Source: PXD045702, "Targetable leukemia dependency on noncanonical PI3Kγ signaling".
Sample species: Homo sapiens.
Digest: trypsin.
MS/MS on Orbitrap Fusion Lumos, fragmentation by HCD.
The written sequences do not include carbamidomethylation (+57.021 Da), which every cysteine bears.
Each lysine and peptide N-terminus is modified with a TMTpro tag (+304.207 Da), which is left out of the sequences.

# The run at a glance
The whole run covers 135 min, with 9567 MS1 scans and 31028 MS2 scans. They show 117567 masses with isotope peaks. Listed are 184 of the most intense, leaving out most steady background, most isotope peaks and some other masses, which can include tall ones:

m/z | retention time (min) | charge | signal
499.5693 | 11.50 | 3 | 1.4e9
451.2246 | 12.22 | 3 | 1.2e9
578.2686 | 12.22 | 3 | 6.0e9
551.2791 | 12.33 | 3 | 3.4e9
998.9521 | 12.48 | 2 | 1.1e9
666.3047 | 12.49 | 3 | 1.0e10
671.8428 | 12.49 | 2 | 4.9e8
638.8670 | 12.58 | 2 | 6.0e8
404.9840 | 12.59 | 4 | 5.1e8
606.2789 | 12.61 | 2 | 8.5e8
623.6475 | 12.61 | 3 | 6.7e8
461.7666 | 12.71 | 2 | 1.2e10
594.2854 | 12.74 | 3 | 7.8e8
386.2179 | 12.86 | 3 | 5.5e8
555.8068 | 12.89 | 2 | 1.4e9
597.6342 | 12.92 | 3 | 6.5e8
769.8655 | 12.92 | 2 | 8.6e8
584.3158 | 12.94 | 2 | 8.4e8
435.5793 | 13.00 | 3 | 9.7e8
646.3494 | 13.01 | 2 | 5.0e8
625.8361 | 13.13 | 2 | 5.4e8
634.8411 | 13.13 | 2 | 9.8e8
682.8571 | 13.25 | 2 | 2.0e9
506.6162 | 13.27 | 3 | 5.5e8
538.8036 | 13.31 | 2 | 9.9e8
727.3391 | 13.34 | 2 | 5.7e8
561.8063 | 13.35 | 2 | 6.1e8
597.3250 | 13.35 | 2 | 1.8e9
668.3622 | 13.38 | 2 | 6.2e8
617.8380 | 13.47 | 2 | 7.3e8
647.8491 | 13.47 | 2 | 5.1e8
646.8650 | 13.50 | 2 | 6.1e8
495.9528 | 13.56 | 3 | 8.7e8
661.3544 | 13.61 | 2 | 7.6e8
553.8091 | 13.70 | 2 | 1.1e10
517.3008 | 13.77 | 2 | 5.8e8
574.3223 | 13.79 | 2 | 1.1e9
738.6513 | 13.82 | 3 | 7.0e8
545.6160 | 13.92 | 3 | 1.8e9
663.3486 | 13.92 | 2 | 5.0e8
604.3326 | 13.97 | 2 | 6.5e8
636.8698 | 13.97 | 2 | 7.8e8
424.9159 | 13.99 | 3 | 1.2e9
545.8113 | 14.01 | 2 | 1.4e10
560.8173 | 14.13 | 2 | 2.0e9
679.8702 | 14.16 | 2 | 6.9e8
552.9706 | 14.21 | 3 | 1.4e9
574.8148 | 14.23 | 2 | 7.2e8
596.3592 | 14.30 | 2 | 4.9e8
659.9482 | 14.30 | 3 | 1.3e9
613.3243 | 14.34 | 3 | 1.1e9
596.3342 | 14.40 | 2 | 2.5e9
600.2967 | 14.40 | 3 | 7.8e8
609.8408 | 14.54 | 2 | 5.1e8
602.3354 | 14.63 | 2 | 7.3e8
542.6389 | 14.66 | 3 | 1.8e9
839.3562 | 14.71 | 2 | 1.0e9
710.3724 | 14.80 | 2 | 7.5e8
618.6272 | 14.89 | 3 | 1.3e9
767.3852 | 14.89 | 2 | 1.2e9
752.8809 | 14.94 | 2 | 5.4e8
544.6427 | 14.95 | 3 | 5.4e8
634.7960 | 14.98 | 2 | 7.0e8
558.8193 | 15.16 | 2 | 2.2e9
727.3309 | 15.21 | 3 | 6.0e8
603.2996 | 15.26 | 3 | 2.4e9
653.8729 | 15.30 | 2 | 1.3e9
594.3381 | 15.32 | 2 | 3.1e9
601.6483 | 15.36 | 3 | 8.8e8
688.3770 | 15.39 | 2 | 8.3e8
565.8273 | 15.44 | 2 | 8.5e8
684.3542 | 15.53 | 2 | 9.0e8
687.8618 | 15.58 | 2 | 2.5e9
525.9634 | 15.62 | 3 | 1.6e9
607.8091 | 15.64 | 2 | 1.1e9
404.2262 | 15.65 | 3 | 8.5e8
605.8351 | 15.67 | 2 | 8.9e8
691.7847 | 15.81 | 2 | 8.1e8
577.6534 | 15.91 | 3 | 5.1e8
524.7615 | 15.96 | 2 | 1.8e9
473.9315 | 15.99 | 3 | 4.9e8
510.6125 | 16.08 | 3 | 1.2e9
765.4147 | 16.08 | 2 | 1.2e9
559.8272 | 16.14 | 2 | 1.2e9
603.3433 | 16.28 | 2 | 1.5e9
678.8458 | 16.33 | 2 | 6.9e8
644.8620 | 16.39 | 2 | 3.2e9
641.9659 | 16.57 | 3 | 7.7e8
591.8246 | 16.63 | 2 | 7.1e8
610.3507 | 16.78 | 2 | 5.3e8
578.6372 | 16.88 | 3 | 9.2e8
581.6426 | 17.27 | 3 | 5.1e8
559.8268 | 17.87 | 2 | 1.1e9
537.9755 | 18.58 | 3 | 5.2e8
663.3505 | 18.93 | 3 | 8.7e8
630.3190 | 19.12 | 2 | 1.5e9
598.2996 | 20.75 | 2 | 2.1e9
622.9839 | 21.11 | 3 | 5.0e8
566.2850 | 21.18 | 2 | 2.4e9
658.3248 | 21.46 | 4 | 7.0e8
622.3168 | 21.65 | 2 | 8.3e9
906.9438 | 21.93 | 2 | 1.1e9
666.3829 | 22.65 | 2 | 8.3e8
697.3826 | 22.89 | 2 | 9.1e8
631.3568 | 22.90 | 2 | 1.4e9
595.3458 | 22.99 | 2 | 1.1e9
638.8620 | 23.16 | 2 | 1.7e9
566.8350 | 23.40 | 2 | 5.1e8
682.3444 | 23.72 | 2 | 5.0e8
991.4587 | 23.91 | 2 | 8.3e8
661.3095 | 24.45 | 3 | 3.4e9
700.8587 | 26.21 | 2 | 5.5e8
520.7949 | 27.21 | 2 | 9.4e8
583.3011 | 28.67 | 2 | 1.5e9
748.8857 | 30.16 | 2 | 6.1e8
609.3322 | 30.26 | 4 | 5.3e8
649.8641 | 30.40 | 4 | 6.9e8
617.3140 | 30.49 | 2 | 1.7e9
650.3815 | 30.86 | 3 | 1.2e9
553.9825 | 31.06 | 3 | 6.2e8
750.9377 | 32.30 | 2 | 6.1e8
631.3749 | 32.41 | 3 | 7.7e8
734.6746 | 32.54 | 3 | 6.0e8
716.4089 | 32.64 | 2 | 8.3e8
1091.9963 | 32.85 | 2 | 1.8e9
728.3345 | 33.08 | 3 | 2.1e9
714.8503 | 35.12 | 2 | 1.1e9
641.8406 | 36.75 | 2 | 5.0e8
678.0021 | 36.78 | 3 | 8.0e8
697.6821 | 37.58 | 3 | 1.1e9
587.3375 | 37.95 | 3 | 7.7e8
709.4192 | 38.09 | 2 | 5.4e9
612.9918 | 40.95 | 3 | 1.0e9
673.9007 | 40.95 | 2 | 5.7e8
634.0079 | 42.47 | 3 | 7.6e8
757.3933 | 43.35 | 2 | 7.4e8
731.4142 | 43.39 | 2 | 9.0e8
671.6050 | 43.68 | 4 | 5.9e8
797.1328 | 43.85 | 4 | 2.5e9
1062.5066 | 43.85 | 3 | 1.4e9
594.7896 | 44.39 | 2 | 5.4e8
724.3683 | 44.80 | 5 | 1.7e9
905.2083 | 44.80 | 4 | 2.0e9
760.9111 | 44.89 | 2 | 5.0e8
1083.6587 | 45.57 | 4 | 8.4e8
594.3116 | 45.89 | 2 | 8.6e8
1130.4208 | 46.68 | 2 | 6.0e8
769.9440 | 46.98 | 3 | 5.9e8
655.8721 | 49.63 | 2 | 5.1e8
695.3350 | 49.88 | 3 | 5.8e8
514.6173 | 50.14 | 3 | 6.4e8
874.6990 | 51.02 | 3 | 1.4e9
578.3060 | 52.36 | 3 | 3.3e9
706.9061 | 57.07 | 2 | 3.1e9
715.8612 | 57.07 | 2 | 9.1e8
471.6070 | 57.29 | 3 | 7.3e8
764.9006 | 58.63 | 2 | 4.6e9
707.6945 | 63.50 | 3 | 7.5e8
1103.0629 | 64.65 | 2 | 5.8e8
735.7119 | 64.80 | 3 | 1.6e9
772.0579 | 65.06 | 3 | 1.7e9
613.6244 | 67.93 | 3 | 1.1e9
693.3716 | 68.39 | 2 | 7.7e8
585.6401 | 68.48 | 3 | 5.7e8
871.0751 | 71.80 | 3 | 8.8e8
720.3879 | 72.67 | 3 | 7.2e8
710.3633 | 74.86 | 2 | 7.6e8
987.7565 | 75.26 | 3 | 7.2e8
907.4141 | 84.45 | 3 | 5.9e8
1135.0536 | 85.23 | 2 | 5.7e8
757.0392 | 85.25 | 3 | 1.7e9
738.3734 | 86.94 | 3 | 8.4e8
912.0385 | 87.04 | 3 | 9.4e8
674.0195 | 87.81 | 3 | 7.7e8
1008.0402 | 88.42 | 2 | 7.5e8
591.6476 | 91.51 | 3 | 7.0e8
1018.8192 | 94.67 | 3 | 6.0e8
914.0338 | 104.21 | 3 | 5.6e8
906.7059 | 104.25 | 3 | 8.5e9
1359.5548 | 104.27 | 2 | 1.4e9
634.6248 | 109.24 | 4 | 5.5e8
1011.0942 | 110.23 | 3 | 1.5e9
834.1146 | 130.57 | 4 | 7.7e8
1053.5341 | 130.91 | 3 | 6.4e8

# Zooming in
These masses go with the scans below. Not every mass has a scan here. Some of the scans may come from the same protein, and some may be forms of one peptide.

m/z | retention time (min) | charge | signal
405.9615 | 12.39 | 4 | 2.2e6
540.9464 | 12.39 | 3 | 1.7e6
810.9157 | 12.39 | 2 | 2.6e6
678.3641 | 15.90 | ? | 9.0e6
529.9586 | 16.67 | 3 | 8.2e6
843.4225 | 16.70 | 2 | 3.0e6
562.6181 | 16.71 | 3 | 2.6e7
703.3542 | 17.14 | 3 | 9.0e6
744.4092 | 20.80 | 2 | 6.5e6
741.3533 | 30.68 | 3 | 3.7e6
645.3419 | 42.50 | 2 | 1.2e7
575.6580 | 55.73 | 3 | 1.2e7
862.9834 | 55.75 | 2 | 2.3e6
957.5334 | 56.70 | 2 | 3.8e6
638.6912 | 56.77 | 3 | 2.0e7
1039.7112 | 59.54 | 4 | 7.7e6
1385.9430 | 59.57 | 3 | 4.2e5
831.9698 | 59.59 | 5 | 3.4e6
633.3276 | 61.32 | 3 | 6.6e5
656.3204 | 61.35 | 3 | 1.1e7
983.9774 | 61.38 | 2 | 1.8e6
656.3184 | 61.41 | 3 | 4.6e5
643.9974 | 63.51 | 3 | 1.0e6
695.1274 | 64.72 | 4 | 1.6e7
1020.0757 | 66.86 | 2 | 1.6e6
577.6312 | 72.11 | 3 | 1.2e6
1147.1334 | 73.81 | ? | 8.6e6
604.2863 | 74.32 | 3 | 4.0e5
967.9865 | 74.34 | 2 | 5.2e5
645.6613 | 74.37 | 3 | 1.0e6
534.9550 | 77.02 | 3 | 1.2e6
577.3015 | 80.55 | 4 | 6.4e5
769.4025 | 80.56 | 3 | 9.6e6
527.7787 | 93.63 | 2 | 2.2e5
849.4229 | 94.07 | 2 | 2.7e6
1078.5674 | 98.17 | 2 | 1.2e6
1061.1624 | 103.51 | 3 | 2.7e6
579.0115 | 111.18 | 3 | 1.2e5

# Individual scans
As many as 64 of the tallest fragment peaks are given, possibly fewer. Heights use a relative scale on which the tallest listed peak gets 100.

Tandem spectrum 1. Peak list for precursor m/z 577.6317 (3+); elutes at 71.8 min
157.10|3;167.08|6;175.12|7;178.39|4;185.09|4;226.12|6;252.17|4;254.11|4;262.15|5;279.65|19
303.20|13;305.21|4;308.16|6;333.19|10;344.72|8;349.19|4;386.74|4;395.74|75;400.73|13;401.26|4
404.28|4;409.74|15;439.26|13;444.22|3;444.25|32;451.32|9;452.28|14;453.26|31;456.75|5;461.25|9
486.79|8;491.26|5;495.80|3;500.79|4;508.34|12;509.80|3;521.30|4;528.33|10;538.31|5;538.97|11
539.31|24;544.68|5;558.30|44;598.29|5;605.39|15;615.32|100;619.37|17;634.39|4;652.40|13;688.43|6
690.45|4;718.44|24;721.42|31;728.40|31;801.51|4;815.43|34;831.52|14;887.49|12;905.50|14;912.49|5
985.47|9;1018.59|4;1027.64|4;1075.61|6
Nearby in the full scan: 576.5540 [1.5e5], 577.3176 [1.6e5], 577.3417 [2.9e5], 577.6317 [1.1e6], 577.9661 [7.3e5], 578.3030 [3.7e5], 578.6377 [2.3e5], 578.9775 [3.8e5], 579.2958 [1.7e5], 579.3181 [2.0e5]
Matches:
1. FSLS[Phospho]PSLGPQASR (confident, 99%)
From: Protein FAM53C (FAM53C, Q9NYF3)
Fragment assignments: {"y_6": 615.32, "y_5": 558.30, "y_8": 815.43, "y_7": 728.40, "b_4-H3PO4": 721.42, "b_2": 539.31, "y_5++": 279.65, "b_1": 452.28, "b_6-H3PO4": 905.50, "b_3": 652.40, "y_3": 333.19, "y_4": 461.25, "b_6-H2O": 985.47, "y_1": 175.12, "internal PS-H2O": 167.08, "y_6++": 308.16, "internal PQ": 226.12, "b_8-H3PO4": 1075.61, "y_2": 262.15, "y_6-NH3": 598.29, "y_9": 912.49, "y_9++": 456.75, "y_10-H3PO4++": 491.26, "b_2-H2O": 521.30, "b_3-H2O": 634.39, "internal PS": 185.09, "b_7-H3PO4": 1018.59, "whole tag": 305.21, "y_4-NH3": 444.22, "internal PS-CO": 157.10}

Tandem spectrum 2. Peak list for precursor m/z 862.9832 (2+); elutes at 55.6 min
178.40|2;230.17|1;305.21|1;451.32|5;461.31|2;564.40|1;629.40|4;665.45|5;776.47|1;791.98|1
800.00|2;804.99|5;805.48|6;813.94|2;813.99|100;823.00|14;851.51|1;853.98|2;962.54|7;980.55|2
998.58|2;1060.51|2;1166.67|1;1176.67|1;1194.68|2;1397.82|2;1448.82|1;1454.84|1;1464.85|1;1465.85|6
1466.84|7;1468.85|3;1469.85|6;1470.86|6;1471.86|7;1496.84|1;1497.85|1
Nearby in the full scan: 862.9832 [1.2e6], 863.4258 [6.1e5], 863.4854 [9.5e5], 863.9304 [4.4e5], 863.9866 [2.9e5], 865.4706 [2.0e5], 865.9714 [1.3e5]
Matches:
1. RVS[Phospho]FADTIK (confident, 99%)
From: Outer kinetochore KNL1 complex subunit KNL1 (KNL1, Q8NG31)
Fragment assignments: {"precursor-H3PO4++": 813.99, "b_6-H3PO4": 962.54, "y_3": 665.45, "y_1": 451.32, "b_3-H3PO4": 629.40, "b_1": 461.31, "y_6": 998.58, "precursor-H2O++": 853.98, "b_6": 1060.51, "b_8-H3PO4": 1176.67, "whole tag": 305.21, "y_8-H3PO4": 1166.67, "b_4-H3PO4": 776.47, "y_5": 851.51, "y_2": 564.40}

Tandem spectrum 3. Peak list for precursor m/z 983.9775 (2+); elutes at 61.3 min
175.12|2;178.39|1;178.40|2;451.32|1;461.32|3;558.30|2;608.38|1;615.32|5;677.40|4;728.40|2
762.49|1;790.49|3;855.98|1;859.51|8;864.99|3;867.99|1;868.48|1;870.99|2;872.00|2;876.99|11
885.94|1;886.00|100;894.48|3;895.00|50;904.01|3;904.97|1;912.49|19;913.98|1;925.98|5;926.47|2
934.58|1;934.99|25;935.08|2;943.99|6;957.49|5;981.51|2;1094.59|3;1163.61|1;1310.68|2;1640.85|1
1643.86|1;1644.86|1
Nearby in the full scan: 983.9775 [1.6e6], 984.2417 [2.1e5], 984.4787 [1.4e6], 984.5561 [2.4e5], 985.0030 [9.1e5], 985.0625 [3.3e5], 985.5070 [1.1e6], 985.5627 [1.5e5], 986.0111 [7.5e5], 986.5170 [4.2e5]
Relative to scan 1, the neutral mass is about 236.07 Da heavier. Recurring here: that scan's y_1, y_5, y_6, y_7 and y_9.
Matches:
1. RFS[Phospho]LS[Phospho]PSLGPQASR (confident, 99%)
From: Protein FAM53C (FAM53C, Q9NYF3)
Fragment assignments: {"precursor-H3PO4++": 934.99, "y_9": 912.49, "y_6": 615.32, "b_5-H3PO4": 957.49, "b_3-H3PO4": 677.40, "y_11-H3PO4": 1094.59, "y_9-H2O": 894.48, "b_4-H3PO4": 790.49, "b_1": 461.32, "y_10-H3PO4": 981.51, "y_1": 175.12, "y_5": 558.30, "y_7": 728.40, "b_2": 608.38}

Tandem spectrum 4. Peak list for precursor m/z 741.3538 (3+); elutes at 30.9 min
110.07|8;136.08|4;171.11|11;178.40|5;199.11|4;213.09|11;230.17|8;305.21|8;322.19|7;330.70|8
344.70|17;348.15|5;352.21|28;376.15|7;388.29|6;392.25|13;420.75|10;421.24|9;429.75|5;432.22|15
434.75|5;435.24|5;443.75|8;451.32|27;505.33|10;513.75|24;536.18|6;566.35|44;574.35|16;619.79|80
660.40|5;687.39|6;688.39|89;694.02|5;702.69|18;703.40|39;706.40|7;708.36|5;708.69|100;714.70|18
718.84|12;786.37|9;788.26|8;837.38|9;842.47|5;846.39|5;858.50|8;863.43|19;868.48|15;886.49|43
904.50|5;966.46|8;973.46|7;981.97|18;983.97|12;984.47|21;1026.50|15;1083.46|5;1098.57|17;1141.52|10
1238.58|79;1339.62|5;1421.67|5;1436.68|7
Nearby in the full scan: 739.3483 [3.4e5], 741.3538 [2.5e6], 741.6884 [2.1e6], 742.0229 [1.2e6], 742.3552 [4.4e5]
Matches:
1. SLS[Phospho]NPTPDYCHDK (confident, 99%)
From: Outer kinetochore KNL1 complex subunit KNL1 (KNL1, Q8NG31)
Fragment assignments: {"precursor-H3PO4+++": 708.69, "b_4-H3PO4": 688.39, "y_7++": 619.79, "y_7": 1238.58, "y_2": 566.35, "b_6-H3PO4": 886.49, "y_3": 703.40, "y_3++": 352.21, "y_1": 451.32, "y_5++": 513.75, "b_6": 984.47, "y_4": 863.43, "b_8-H3PO4": 1098.57, "b_3-H3PO4": 574.35, "y_5": 1026.50, "y_4++": 432.22, "b_1": 392.25, "y_9++": 718.84, "internal PD": 213.09, "internal PT-CO": 171.11, "y_6": 1141.52, "b_2": 505.33, "b_4": 786.37, "b_12-H3PO4++": 837.38, "imm H": 110.07, "internal PDYCHD": 788.26, "b_6-H2O": 966.46, "whole tag": 305.21, "y_9": 1436.68, "internal PDY": 376.15, "internal PDYC": 536.18, "y_8": 1339.62, "b_10-H3PO4": 1421.67, "imm Y": 136.08, "internal PT": 199.11}

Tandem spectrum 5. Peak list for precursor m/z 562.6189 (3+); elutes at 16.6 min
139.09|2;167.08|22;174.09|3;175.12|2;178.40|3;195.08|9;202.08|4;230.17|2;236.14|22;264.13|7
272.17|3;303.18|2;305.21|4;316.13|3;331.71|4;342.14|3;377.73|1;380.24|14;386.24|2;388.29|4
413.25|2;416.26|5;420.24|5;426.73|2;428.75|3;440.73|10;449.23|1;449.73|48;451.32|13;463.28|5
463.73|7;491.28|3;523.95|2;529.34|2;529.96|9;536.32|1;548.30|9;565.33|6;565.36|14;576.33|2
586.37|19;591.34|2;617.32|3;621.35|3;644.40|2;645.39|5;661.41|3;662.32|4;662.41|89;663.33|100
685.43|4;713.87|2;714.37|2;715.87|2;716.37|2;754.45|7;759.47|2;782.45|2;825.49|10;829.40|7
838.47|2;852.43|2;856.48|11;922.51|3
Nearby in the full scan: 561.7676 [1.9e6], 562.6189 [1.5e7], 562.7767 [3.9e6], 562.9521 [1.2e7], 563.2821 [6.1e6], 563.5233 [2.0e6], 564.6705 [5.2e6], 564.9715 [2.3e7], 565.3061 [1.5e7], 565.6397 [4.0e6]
Matches:
1. DAGDPS[Phospho]PPNK (confident, 99%)
From: WW domain-containing adapter protein with coiled-coil (WAC, Q9BTA9)
Fragment assignments: {"b_4": 663.33, "y_3": 662.41, "y_4++": 380.24, "y_2": 565.36, "y_1": 451.32, "precursor-H3PO4+++": 529.96, "b_3": 548.30, "b_6-H3PO4": 829.40, "b_1": 420.24, "y_3-NH3": 645.39, "y_3++": 331.71, "whole tag": 305.21, "b_2": 491.28, "y_4": 759.47, "y_3-H2O": 644.40}

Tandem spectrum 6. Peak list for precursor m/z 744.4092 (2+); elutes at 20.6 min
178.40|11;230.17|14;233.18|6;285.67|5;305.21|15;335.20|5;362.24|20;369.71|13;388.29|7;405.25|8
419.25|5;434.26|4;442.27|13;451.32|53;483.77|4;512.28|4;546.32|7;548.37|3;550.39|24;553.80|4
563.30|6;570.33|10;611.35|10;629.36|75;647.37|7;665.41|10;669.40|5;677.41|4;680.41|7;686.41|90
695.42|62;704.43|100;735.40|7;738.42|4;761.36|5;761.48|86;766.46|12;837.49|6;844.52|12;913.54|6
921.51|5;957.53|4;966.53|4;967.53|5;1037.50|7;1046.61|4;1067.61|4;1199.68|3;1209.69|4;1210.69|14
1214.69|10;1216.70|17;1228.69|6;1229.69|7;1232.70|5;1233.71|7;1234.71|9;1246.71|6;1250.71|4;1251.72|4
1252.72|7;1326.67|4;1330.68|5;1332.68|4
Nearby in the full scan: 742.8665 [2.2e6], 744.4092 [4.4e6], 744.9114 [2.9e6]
Matches:
1. GPST[Phospho]PNVK (confident, 99%)
From: a variant or close relative of Ubiquitin carboxyl-terminal hydrolase 15 (USP15, Q9Y4E8)
Fragment assignments: {"y_4": 761.48, "b_4-H3PO4": 629.36, "precursor-H3PO4++": 695.42, "y_1": 451.32, "y_2": 550.39, "b_1": 362.24, "whole tag": 305.21, "y_5-H3PO4": 844.52, "precursor-H2O++": 735.40, "b_7": 1037.50, "b_3": 546.32}

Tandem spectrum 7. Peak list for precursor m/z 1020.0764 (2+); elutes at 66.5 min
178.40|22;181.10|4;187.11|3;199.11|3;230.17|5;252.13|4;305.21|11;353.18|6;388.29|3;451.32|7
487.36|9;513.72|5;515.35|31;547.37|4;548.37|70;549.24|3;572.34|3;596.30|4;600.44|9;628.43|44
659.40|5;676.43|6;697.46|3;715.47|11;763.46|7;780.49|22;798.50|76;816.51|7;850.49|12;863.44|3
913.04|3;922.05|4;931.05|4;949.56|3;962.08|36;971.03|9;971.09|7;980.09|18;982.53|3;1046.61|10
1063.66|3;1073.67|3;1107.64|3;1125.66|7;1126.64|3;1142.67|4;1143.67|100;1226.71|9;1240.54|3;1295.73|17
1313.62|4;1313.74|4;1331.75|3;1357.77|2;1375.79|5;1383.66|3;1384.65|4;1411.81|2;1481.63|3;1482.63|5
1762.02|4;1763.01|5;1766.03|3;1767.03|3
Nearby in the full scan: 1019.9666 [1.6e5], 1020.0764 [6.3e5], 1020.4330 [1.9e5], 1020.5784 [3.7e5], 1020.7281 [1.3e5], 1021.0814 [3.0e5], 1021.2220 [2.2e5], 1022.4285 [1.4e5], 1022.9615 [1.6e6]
Matches:
1. PLIST[Phospho]PPVSSQPK (confident, 99%)
From: WW domain-containing adapter protein with coiled-coil (WAC, Q9BTA9)
Fragment assignments: {"y_8": 1143.67, "b_5-H3PO4": 798.50, "y_2": 548.37, "b_3": 628.43, "b_2": 515.35, "y_5": 850.49, "b_4": 715.47, "whole tag": 305.21, "y_7": 1046.61, "a_3": 600.44, "a_2": 487.36, "y_9-H3PO4": 1226.71, "y_8-H2O": 1125.66, "y_4": 763.46, "y_1": 451.32, "precursor-H3PO4++": 971.09, "y_3": 676.43, "y_3-NH3": 659.40, "internal PPVSSQ": 596.30, "y_10-H3PO4": 1313.74, "y_8++": 572.34, "internal VS": 187.11, "y_8-NH3": 1126.64, "y_6": 949.56, "b_4-H2O": 697.46}

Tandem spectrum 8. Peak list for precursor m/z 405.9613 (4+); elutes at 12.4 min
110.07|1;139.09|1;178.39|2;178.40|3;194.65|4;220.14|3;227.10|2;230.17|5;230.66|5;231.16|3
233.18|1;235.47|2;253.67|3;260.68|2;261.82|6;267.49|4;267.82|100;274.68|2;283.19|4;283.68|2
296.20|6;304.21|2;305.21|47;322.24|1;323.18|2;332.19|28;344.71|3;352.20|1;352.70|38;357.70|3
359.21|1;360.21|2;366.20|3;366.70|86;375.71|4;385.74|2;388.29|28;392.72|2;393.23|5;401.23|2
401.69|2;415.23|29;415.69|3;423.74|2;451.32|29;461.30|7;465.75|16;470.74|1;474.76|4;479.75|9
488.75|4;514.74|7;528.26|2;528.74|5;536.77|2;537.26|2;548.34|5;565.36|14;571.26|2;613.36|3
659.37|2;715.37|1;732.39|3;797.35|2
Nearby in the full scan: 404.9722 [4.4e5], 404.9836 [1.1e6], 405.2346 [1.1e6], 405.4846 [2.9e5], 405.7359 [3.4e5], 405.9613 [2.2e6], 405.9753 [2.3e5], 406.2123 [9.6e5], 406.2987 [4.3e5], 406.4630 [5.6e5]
Matches:
1. RSDS[Phospho]PENK (confident, 98%)
From: WW domain-containing adapter protein with coiled-coil (WAC, Q9BTA9)
Fragment assignments: {"b_4-H3PO4++": 366.70, "whole tag": 305.21, "y_1": 451.32, "b_5-H3PO4++": 415.23, "b_3++": 332.19, "y_2": 565.36, "b_6-H3PO4++": 479.75, "y_2-NH3": 548.34, "b_6++": 528.74, "b_4-H3PO4": 732.39, "b_4++": 415.69, "b_1++": 231.16, "b_3-H2O++": 323.18, "b_2++": 274.68, "b_7-H3PO4++": 536.77}

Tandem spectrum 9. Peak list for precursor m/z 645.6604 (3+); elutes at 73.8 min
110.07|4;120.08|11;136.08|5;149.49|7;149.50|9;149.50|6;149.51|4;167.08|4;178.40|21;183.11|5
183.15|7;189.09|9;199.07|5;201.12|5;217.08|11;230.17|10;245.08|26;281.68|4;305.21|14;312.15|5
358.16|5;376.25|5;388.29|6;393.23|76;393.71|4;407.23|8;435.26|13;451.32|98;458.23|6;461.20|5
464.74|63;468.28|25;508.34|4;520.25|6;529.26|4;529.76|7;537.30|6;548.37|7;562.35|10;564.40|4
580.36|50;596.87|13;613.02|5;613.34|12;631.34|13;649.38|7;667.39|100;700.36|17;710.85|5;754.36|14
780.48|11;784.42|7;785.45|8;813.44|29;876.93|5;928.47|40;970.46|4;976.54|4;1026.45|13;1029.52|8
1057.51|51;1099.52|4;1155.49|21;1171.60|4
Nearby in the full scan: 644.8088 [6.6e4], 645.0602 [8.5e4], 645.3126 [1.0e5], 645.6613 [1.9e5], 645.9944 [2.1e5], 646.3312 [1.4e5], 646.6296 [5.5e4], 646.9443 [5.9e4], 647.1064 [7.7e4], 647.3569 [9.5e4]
Matches:
1. YYS[Phospho]LDELSEK (confident, 99%)
From: Serine/threonine-protein phosphatase CPPED1 (CPPED1, Q9BRF8)
Fragment assignments: {"y_3": 667.39, "y_1": 451.32, "b_6-H3PO4": 1057.51, "y_2": 580.36, "b_5-H3PO4": 928.47, "b_4-H3PO4": 813.44, "internal DE": 245.08, "b_1": 468.28, "b_6": 1155.49, "b_3-H3PO4": 700.36, "whole tag": 305.21, "b_5": 1026.45, "b_2": 631.34, "internal SE": 217.08, "y_4": 780.48, "y_2-H2O": 562.35, "internal SE-CO": 189.09, "y_3-H2O": 649.38, "internal LS": 201.12, "imm Y": 136.08, "internal LDE": 358.16, "internal SE-H2O": 199.07, "internal LS-H2O": 183.11, "y_2-H2O++": 281.68}

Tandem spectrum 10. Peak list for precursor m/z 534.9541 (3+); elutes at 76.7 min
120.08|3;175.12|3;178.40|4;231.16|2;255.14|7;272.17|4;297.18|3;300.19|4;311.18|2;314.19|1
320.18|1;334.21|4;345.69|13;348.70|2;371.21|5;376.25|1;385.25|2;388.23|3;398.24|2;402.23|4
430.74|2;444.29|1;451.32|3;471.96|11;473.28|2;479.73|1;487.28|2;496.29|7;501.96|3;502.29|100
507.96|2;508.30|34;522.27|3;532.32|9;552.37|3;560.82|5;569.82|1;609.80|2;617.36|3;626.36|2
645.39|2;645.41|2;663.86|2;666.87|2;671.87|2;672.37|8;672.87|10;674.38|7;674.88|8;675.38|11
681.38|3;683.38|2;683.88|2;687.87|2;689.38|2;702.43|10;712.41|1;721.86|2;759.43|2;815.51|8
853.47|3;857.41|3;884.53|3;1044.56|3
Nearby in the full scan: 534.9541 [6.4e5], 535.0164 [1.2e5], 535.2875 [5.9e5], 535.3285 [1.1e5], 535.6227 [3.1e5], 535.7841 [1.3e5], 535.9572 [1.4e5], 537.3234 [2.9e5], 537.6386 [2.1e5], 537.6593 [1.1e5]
Matches:
1. RCS[Phospho]LGIFLPR (confident, 99%)
From: Outer kinetochore KNL1 complex subunit KNL1 (KNL1, Q8NG31)
Fragment assignments: {"precursor-H3PO4+++": 502.29, "b_3-H3PO4++": 345.69, "y_6": 702.43, "y_4": 532.32, "y_7": 815.51, "y_2-NH3": 255.14, "b_7-H3PO4++": 560.82, "y_2": 272.17, "b_4-H3PO4++": 402.23, "b_8-H3PO4++": 617.36, "y_1": 175.12, "imm F": 120.08, "y_8-H3PO4": 884.53, "y_9-H3PO4": 1044.56, "b_6-H3PO4++": 487.28, "b_1++": 231.16, "b_7++": 609.80, "b_5-H3PO4++": 430.74, "b_2++": 311.18, "y_3": 385.25, "y_5": 645.41, "b_5++": 479.73}

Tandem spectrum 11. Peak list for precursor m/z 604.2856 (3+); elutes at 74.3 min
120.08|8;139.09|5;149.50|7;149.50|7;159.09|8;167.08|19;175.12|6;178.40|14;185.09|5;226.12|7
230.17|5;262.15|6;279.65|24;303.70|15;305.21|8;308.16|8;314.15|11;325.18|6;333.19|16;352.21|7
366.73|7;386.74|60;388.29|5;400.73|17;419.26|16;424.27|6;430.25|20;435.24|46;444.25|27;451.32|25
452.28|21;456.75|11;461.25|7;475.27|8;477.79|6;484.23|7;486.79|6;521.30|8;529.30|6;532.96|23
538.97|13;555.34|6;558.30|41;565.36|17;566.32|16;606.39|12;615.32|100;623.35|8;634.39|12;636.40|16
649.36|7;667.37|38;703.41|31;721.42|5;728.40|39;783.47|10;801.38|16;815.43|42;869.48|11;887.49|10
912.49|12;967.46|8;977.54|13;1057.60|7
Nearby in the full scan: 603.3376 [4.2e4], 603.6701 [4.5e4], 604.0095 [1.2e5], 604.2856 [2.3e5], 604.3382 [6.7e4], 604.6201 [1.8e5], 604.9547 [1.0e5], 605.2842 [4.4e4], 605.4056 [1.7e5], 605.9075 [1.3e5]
Compared with scan 1, the neutral mass is about 79.96 Da heavier. The peaks in common include scan 1's y_5, y_5++, y_6, y_6++, y_7, y_8, y_9 and y_9++.
Matches:
1. FS[Phospho]LS[Phospho]PSLGPQASR (confident, 99%)
From: Protein FAM53C (FAM53C, Q9NYF3)
Fragment assignments: {"y_6": 615.32, "y_8": 815.43, "y_5": 558.30, "y_7": 728.40, "y_5++": 279.65, "b_1": 452.28, "b_4-H3PO4": 801.38, "y_3": 333.19, "b_3-H3PO4": 634.39, "y_9": 912.49, "y_9++": 456.75, "b_2-H3PO4": 521.30, "imm F": 120.08, "whole tag": 305.21, "y_6++": 308.16, "y_4": 461.25, "y_2": 262.15, "y_1": 175.12}

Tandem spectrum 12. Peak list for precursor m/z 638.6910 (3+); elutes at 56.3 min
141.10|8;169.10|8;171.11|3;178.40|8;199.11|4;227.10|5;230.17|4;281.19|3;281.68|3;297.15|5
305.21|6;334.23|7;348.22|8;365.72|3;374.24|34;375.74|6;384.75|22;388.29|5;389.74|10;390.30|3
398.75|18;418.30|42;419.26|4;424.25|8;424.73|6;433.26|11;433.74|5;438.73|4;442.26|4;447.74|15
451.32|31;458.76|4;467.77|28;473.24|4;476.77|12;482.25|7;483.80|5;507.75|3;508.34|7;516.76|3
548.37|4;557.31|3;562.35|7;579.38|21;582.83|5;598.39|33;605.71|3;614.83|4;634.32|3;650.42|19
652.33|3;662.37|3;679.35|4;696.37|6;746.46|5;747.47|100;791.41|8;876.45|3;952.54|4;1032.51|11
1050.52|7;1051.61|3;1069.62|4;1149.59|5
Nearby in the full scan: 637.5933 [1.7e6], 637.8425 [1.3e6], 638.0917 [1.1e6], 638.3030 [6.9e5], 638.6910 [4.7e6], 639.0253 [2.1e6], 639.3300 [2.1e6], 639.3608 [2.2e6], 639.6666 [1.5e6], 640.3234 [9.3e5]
Matches:
1. LPT[Phospho]PTSSVPAQK (confident, 99%)
From: WW domain-containing adapter protein with coiled-coil (WAC, Q9BTA9)
Fragment assignments: {"y_4": 747.47, "b_1": 418.30, "y_4++": 374.24, "b_3-H3PO4": 598.39, "y_1": 451.32, "y_2": 579.38, "y_3": 650.42, "internal PA-CO": 141.10, "internal PA": 169.10, "y_2-NH3": 562.35, "b_7-H2O": 1050.52, "whole tag": 305.21, "b_3": 696.37, "b_8-H2O": 1149.59, "internal PAQ": 297.15, "internal PT": 199.11, "b_8-H3PO4": 1069.62, "b_5-H2O": 876.45, "y_4-NH3++": 365.72, "a_1": 390.30, "y_2-NH3++": 281.68, "internal PT-CO": 171.11}

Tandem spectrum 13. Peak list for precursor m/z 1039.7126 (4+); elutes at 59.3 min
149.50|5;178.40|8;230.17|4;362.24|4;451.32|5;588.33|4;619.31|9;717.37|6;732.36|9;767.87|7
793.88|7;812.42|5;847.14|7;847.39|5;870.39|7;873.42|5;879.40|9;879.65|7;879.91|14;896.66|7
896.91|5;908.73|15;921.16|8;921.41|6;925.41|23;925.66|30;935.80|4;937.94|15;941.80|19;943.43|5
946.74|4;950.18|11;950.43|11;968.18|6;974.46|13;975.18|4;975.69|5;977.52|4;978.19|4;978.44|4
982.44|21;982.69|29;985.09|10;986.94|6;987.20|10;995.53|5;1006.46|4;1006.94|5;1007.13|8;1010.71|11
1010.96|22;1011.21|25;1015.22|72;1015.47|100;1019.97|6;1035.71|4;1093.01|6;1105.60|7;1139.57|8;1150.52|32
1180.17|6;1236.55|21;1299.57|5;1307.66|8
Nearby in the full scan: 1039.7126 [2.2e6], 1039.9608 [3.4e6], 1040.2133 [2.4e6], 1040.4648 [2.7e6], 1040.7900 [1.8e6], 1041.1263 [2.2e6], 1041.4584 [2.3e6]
Matches:
1. GPEENYSRPEAPNEFYDGDHDNDKES[Phospho]DVEI (confident, 99%)
From: Histone deacetylase 3 (HDAC3, O15379)
Fragment assignments: {"precursor-H3PO4++++ isotope": 1015.47, "precursor-H3PO4++++": 1015.22, "b_17++": 1150.52, "b_19++": 1236.55, "b_14++": 937.94, "b_21+++": 908.73, "y_13-H3PO4++": 879.91, "b_23+++": 985.09, "b_10++": 732.36, "b_8++": 619.31, "y_7-H3PO4": 1105.60, "b_20+++": 870.39, "y_11-H3PO4++": 793.88, "b_11++": 767.87, "b_16++": 1093.01, "b_4": 717.37, "b_13++": 873.42, "b_3": 588.33, "b_22+++": 946.74, "b_1": 362.24}

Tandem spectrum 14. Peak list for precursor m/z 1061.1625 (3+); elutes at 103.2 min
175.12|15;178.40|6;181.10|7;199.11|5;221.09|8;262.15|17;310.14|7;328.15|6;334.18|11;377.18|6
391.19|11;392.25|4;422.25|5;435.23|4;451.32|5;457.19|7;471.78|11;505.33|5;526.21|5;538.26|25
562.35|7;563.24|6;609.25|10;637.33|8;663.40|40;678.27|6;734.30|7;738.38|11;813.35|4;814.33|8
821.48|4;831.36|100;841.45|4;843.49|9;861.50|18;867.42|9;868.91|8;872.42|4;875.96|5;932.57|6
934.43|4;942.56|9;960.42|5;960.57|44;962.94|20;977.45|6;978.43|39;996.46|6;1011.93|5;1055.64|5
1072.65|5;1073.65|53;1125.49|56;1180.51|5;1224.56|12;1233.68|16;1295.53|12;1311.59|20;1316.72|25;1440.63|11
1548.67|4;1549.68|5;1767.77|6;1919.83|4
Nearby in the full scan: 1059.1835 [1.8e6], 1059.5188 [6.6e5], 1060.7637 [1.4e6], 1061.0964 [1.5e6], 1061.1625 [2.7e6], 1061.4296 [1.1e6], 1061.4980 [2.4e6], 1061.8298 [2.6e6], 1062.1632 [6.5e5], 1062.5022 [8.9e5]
Matches:
1. SLGTPTVICT[Phospho]PTEESVFFPGNGESDR (probable, 95%)
From: Outer kinetochore KNL1 complex subunit KNL1 (KNL1, Q8NG31)
Fragment assignments: {"y_8": 831.36, "y_10": 1125.49, "b_8": 1073.65, "b_7": 960.57, "b_4": 663.40, "y_9": 978.43, "b_10-H3PO4": 1316.72, "y_12": 1311.59, "b_6": 861.50, "b_9": 1233.68, "y_1": 175.12, "y_11": 1224.56, "internal SVF": 334.18, "y_13": 1440.63, "b_7-H2O": 942.56, "b_6-H2O": 843.49, "y_8-NH3": 814.33, "internal PTEE": 457.19, "b_3": 562.35, "internal TP-H2O": 181.10, "internal PTE-H2O": 310.14, "y_7": 734.30, "internal PTE": 328.15, "y_5": 563.24, "a_7": 932.57, "y_16": 1767.77, "y_3": 377.18, "b_2": 505.33, "b_8-H2O": 1055.64, "internal TP": 199.11, "y_9-H2O": 960.42, "b_1": 392.25, "y_8-H2O": 813.35}

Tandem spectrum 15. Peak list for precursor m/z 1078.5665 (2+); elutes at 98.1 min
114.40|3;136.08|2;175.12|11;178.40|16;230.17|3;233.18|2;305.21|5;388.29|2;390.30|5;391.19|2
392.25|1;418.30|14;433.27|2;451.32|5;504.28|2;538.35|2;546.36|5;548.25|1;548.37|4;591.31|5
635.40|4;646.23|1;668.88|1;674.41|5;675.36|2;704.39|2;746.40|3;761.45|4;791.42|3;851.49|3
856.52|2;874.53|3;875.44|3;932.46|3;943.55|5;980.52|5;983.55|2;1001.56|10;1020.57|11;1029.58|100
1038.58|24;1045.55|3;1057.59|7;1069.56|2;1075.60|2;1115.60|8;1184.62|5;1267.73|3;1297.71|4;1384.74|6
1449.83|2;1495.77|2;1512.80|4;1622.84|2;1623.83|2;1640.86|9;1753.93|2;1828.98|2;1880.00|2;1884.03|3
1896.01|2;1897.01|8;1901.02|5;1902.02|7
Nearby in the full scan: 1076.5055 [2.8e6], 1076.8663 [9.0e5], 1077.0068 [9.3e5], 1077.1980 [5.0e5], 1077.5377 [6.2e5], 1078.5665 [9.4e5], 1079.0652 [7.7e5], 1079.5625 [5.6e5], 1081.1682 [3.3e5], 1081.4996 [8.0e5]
Matches:
1. IQQSLS[Phospho]NPLSISLTDR (confident, 99%)
From: Outer kinetochore KNL1 complex subunit KNL1 (KNL1, Q8NG31)
Fragment assignments: {"precursor-H3PO4++": 1029.58, "b_1": 418.30, "y_1": 175.12, "y_9": 1001.56, "y_15-H3PO4": 1640.86, "y_10": 1115.60, "b_7-H3PO4": 1057.59, "y_13-H3PO4": 1384.74, "y_11-H3PO4": 1184.62, "y_5": 591.31, "whole tag": 305.21, "b_3": 674.41, "a_1": 390.30, "b_6-H3PO4": 943.55, "b_2": 546.36, "y_12-H3PO4": 1297.71, "y_14-H3PO4": 1512.80, "b_4": 761.45, "y_7": 791.42, "b_5": 874.53, "b_9-H3PO4": 1267.73, "b_15-H3PO4": 1884.03, "precursor-H2O++": 1069.56, "y_6": 704.39, "y_3": 391.19, "y_9-H2O": 983.55, "y_4": 504.28, "b_5-H2O": 856.52}

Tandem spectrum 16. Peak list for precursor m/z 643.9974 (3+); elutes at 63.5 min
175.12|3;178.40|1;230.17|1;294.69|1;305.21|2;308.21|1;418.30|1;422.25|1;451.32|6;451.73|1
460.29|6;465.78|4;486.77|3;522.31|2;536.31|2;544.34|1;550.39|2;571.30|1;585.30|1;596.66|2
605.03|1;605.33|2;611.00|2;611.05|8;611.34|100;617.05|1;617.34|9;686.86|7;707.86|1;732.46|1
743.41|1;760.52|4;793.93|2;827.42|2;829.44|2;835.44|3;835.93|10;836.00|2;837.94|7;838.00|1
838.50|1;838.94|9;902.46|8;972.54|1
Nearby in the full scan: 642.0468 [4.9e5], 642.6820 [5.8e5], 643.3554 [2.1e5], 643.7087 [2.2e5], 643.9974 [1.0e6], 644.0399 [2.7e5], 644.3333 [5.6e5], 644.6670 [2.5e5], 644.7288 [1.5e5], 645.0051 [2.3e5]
Matches:
1. LGS[Phospho]VMRPTEDITAR (confident, 99%)
From: Ubiquitin carboxyl-terminal hydrolase 35 (USP35, Q9P2H5)
Fragment assignments: {"precursor-H3PO4+++": 611.34, "y_8": 902.46, "b_10-H3PO4++": 686.86, "y_4": 460.29, "b_6-H3PO4++": 465.78, "y_1": 175.12, "b_12-H3PO4++": 793.93, "b_13-H3PO4++": 829.44, "whole tag": 305.21, "b_1": 418.30, "y_8++": 451.73, "y_13-H3PO4++": 707.86, "b_11-H3PO4++": 743.41, "b_3-H3PO4": 544.34}

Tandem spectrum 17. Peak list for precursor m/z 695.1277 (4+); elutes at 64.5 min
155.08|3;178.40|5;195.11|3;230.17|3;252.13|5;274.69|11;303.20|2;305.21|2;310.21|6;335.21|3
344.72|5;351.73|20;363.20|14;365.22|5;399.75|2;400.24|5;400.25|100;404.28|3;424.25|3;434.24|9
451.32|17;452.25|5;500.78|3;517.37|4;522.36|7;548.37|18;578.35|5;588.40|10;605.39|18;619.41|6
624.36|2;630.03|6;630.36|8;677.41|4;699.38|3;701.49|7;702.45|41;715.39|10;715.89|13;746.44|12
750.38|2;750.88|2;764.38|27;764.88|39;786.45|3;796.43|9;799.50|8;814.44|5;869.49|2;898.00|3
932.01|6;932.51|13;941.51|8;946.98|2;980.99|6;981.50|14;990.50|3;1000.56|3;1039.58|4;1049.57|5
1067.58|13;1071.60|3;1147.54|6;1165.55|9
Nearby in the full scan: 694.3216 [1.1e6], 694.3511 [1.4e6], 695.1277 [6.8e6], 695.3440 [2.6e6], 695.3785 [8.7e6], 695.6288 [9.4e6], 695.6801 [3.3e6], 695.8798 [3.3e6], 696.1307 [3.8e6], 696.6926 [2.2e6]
Matches: unassigned

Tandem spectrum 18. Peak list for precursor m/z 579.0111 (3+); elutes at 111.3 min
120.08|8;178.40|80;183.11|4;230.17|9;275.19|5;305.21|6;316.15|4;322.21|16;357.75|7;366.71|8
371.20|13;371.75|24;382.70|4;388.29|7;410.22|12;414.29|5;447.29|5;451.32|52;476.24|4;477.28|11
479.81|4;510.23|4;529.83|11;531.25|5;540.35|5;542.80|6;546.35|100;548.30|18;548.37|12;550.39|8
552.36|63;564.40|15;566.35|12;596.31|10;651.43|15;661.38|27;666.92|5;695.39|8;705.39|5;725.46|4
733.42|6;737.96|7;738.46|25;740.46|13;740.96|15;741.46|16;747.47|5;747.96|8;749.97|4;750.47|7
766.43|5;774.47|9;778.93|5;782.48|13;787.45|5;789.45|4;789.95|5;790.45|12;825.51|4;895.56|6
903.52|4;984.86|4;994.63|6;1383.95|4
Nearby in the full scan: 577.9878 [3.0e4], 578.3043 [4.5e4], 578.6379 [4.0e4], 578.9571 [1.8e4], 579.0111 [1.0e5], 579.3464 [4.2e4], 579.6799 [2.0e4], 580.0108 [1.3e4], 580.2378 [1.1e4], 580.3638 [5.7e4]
Matches:
1. LRS[Phospho]VLMSLK (confident, 99%)
From: Clathrin light chain B (CLTB, P09497)
Fragment assignments: {"precursor-H3PO4+++": 546.35, "y_1": 451.32, "b_4-H3PO4++": 371.75, "b_3-H3PO4++": 322.21, "y_3": 651.43, "y_2": 564.40, "y_4": 782.48, "b_3++": 371.20, "b_5++": 477.28, "y_5": 895.56, "y_6": 994.63, "b_6++": 542.80, "whole tag": 305.21}

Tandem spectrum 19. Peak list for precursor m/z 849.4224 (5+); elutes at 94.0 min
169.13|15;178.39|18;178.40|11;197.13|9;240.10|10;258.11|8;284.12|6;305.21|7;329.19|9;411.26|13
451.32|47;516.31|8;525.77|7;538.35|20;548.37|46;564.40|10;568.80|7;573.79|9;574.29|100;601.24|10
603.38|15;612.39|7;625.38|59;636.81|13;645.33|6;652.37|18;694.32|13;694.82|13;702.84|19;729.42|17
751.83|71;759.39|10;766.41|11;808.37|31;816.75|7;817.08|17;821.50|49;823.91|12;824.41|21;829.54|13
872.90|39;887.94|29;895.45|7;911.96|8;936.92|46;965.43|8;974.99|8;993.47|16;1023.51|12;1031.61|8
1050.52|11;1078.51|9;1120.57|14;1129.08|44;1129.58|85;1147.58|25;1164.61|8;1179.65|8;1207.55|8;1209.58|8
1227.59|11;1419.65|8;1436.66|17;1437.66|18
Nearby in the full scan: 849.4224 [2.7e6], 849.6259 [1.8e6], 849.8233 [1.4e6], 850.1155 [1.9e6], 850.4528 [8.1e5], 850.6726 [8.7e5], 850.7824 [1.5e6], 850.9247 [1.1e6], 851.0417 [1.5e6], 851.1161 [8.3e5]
Matches:
1. RNCSVT[Phospho]GIDDLEQIPADTTDINHLETQPVSSK as its M+1 isotope (possible, 45%)
2. RNCS[Phospho]VTGIDDLEQIPADTTDINHLETQPVSSK as its M+1 isotope (possible, 40%)
From: Outer kinetochore KNL1 complex subunit KNL1 (KNL1, Q8NG31)
Fragment assignments for the first candidate: {"y_18++ isotope": 1129.58, "b_10++": 751.83, "y_3": 625.38, "y_5": 821.50, "y_1": 451.32, "b_13++": 936.92, "y_18++": 1129.08, "b_12++": 872.90, "b_11++": 808.37, "b_13-H3PO4++": 887.94, "b_12-H3PO4++ isotope": 824.41, "y_2": 538.35, "b_10-H3PO4++": 702.84, "b_14++": 993.47, "internal PV-CO": 169.13, "y_18-NH3++": 1120.57, "b_9++ isotope": 694.82, "y_5++": 411.26, "b_9++": 694.32, "b_8++": 636.81, "b_12-H3PO4++": 823.91, "internal EQ-H2O": 240.10, "internal PADTTD": 601.24, "b_11-H3PO4++": 759.39, "internal PV": 197.13, "y_8": 1179.65, "internal EQ": 258.11, "whole tag": 305.21, "internal PAD": 284.12, "b_9-H3PO4++": 645.33}

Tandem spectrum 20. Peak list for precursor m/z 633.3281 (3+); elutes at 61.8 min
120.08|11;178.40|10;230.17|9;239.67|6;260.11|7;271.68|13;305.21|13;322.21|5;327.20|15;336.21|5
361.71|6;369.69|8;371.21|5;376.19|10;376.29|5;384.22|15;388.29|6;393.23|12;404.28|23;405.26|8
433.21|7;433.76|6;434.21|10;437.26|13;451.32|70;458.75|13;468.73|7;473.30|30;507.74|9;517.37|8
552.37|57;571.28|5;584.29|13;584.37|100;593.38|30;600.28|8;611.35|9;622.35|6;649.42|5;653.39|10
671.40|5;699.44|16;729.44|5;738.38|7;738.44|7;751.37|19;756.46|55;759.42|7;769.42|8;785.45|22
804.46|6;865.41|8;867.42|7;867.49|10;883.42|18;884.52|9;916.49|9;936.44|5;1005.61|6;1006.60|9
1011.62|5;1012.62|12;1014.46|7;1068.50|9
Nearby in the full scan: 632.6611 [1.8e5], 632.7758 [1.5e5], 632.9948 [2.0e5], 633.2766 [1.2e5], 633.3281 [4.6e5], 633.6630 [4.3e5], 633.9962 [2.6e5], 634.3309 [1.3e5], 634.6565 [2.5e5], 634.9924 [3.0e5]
Matches:
1. VS[Phospho]PTNMQGFTK (confident, 99%)
From: Histone deacetylase 3 (HDAC3, O15379)
Fragment assignments: {"y_1": 451.32, "y_2": 552.37, "y_4": 756.46, "b_2-H3PO4": 473.30, "b_1": 404.28, "b_5-H3PO4": 785.45, "b_4-H2O": 751.37, "b_5": 883.42, "y_3": 699.44, "whole tag": 305.21, "imm F": 120.08, "y_5-NH3": 867.49, "y_5": 884.52, "b_6-H3PO4": 916.49, "b_5-H2O": 865.41, "b_6": 1014.46, "internal MQ": 260.11, "y_4-H2O": 738.44, "y_5-H2O++": 433.76, "b_2": 571.28, "b_4-H3PO4": 671.40, "a_1": 376.29}

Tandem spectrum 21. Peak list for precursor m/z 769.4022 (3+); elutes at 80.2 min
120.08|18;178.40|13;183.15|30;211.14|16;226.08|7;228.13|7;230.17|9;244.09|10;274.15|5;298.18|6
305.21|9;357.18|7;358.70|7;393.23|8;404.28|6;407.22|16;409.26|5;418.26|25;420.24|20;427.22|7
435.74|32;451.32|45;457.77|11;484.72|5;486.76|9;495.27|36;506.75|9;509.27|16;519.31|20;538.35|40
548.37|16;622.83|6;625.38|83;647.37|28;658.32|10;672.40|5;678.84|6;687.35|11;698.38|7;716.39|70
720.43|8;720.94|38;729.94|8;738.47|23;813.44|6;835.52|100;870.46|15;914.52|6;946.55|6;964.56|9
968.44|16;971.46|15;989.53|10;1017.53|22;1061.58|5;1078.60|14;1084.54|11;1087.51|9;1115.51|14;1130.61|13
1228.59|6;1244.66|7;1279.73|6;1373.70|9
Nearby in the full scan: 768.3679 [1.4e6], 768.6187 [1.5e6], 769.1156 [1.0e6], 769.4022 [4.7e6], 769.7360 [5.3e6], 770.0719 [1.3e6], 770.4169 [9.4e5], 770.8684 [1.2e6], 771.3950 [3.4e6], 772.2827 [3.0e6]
Matches:
1. DVQS[Phospho]PGFLNEPLSSK (confident, 99%)
From: Outer kinetochore KNL1 complex subunit KNL1 (KNL1, Q8NG31)
Fragment assignments: {"y_5": 835.52, "y_3": 625.38, "b_4-H3PO4": 716.39, "y_1": 451.32, "y_2": 538.35, "internal PL-CO": 183.15, "b_3": 647.37, "y_5++": 418.26, "y_4": 738.47, "b_7-H3PO4": 1017.53, "b_2": 519.31, "b_1": 420.24, "imm F": 120.08, "b_6": 968.44, "internal PL": 211.14, "b_6-H3PO4": 870.46, "y_7": 1078.60, "b_7": 1115.51, "b_8-H3PO4": 1130.61, "internal NE": 244.09, "internal PGFLNE": 658.32, "whole tag": 305.21, "a_7": 1087.51, "b_10-H3PO4": 1373.70, "y_6": 964.56, "b_9-H3PO4": 1244.66, "internal VQ": 228.13, "internal LNE": 357.18, "internal NE-H2O": 226.08, "internal PLS": 298.18, "y_6-H2O": 946.55, "b_5-H3PO4": 813.44, "b_8": 1228.59, "y_5-H2O++": 409.26, "y_7-NH3": 1061.58}

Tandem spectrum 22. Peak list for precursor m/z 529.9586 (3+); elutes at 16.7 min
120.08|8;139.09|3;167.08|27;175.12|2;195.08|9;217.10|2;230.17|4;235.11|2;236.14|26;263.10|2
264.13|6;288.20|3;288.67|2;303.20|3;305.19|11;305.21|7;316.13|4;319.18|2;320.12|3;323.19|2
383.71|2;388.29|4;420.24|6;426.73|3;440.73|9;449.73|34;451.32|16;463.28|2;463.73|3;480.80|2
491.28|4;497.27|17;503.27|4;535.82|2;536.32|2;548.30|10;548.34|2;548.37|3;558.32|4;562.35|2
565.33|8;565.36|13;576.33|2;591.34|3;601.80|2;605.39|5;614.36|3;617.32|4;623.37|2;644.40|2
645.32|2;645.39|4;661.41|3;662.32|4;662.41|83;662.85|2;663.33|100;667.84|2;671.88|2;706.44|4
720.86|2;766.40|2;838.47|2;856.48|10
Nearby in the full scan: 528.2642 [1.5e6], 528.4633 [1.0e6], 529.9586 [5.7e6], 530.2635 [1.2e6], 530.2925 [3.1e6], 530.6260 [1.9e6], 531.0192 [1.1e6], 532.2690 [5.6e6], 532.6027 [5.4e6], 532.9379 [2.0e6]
Compared with scan 5, the neutral mass is about 97.98 Da lighter. Shared peaks include scan 5's b_1, b_2, b_3, b_4, y_1, y_2 and y_3.
Matches:
1. DAGDPS[Dehydrated]PPNK (probable, 85%)
From: WW domain-containing adapter protein with coiled-coil (WAC, Q9BTA9)
Fragment assignments: {"b_4": 663.33, "y_3": 662.41, "internal PS[Dehydrated]": 167.08, "y_1": 451.32, "y_2": 565.36, "b_3": 548.30, "whole tag": 305.21, "b_1": 420.24, "internal PS[Dehydrated]P": 264.13, "y_3-NH3": 645.39, "b_2": 491.28, "internal PS[Dehydrated]-CO": 139.09, "b_4-H2O": 645.32, "y_3-H2O": 644.40, "y_6++": 463.28, "y_2-NH3": 548.34}

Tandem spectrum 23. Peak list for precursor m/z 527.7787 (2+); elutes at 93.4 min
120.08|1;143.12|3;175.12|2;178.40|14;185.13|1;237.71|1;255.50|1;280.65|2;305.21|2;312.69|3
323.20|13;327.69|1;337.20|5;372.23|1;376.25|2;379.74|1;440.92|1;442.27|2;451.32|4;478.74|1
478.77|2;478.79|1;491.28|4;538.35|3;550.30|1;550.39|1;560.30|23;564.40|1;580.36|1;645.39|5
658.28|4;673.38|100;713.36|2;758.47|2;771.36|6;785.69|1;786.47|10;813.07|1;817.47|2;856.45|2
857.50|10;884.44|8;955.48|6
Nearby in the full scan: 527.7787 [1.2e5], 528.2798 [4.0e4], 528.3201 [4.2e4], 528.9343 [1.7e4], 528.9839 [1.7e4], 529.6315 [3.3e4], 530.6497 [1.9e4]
Matches: unknown

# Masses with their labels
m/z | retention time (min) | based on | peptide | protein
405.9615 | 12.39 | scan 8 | RSDS[Phospho]PENK | WAC
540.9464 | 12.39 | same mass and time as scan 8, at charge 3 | RSDS[Phospho]PENK | WAC
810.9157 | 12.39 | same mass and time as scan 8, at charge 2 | RSDS[Phospho]PENK | WAC
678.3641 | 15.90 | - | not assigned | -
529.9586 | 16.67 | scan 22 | DAGDPS[Dehydrated]PPNK | WAC
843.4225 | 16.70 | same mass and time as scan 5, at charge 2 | DAGDPS[Phospho]PPNK | WAC
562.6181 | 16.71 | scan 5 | DAGDPS[Phospho]PPNK | WAC
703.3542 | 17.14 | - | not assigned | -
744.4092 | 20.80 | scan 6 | GPST[Phospho]PNVK | a variant or close relative of USP15
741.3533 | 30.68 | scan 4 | SLS[Phospho]NPTPDYCHDK | KNL1
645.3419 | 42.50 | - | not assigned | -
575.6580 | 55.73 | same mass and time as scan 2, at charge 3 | RVS[Phospho]FADTIK | KNL1
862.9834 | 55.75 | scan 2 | RVS[Phospho]FADTIK | KNL1
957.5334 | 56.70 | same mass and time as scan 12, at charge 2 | LPT[Phospho]PTSSVPAQK | WAC
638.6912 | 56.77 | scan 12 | LPT[Phospho]PTSSVPAQK | WAC
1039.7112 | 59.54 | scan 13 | GPEENYSRPEAPNEFYDGDHDNDKES[Phospho]DVEI | HDAC3
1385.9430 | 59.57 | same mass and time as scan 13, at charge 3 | GPEENYSRPEAPNEFYDGDHDNDKES[Phospho]DVEI | HDAC3
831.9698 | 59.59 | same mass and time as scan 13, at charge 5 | GPEENYSRPEAPNEFYDGDHDNDKES[Phospho]DVEI | HDAC3
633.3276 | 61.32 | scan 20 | VS[Phospho]PTNMQGFTK | HDAC3
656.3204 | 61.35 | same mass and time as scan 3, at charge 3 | RFS[Phospho]LS[Phospho]PSLGPQASR | FAM53C
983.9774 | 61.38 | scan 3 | RFS[Phospho]LS[Phospho]PSLGPQASR | FAM53C
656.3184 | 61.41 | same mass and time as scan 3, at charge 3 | RFS[Phospho]LS[Phospho]PSLGPQASR | FAM53C
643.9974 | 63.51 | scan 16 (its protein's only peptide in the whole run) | LGS[Phospho]VMRPTEDITAR | USP35 (rests on one peptide)
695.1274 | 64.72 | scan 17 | not assigned | -
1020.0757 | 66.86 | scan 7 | PLIST[Phospho]PPVSSQPK | WAC
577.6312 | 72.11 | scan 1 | FSLS[Phospho]PSLGPQASR | FAM53C
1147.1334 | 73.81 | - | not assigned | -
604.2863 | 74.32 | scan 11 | FS[Phospho]LS[Phospho]PSLGPQASR | FAM53C
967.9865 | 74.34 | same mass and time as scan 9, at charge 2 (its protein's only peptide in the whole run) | YYS[Phospho]LDELSEK | CPPED1 (rests on one peptide)
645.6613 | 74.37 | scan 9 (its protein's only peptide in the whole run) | YYS[Phospho]LDELSEK | CPPED1 (rests on one peptide)
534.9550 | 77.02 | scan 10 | RCS[Phospho]LGIFLPR | KNL1
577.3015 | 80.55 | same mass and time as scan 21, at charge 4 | DVQS[Phospho]PGFLNEPLSSK | KNL1
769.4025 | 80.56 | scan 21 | DVQS[Phospho]PGFLNEPLSSK | KNL1
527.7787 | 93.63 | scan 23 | not assigned | -
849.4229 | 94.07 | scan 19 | RNCSVT[Phospho]GIDDLEQIPADTTDINHLETQPVSSK as its M+1 isotope (site uncertain) | KNL1
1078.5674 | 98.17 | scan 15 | IQQSLS[Phospho]NPLSISLTDR | KNL1
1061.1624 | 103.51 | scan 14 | SLGTPTVICT[Phospho]PTEESVFFPGNGESDR | KNL1
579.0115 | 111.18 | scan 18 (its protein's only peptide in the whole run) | LRS[Phospho]VLMSLK | CLTB (rests on one peptide)

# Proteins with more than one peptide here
- Scans 1, 3 and 11: 2 peptides of Protein FAM53C (FAM53C, Q9NYF3). These scans cover residues 230-243 of its 392 residues.
- Scans 2, 4, 10, 14, 15, 19 and 21: 7 peptides of Outer kinetochore KNL1 complex subunit KNL1 (KNL1, Q8NG31). These scans cover residues 58-66, 573-588, 765-777, 1008-1033, 1073-1087, 1673-1682 and 1687-1718 of its 2342 residues.
- Scans 5, 7, 8, 12 and 22: 4 peptides of WW domain-containing adapter protein with coiled-coil (WAC, Q9BTA9). These scans cover residues 48-57, 61-68, 291-302 and 467-479 of its 647 residues.
- Scans 13 and 20: 2 peptides of Histone deacetylase 3 (HDAC3, O15379). These scans cover residues 73-83 and 399-428 of its 428 residues.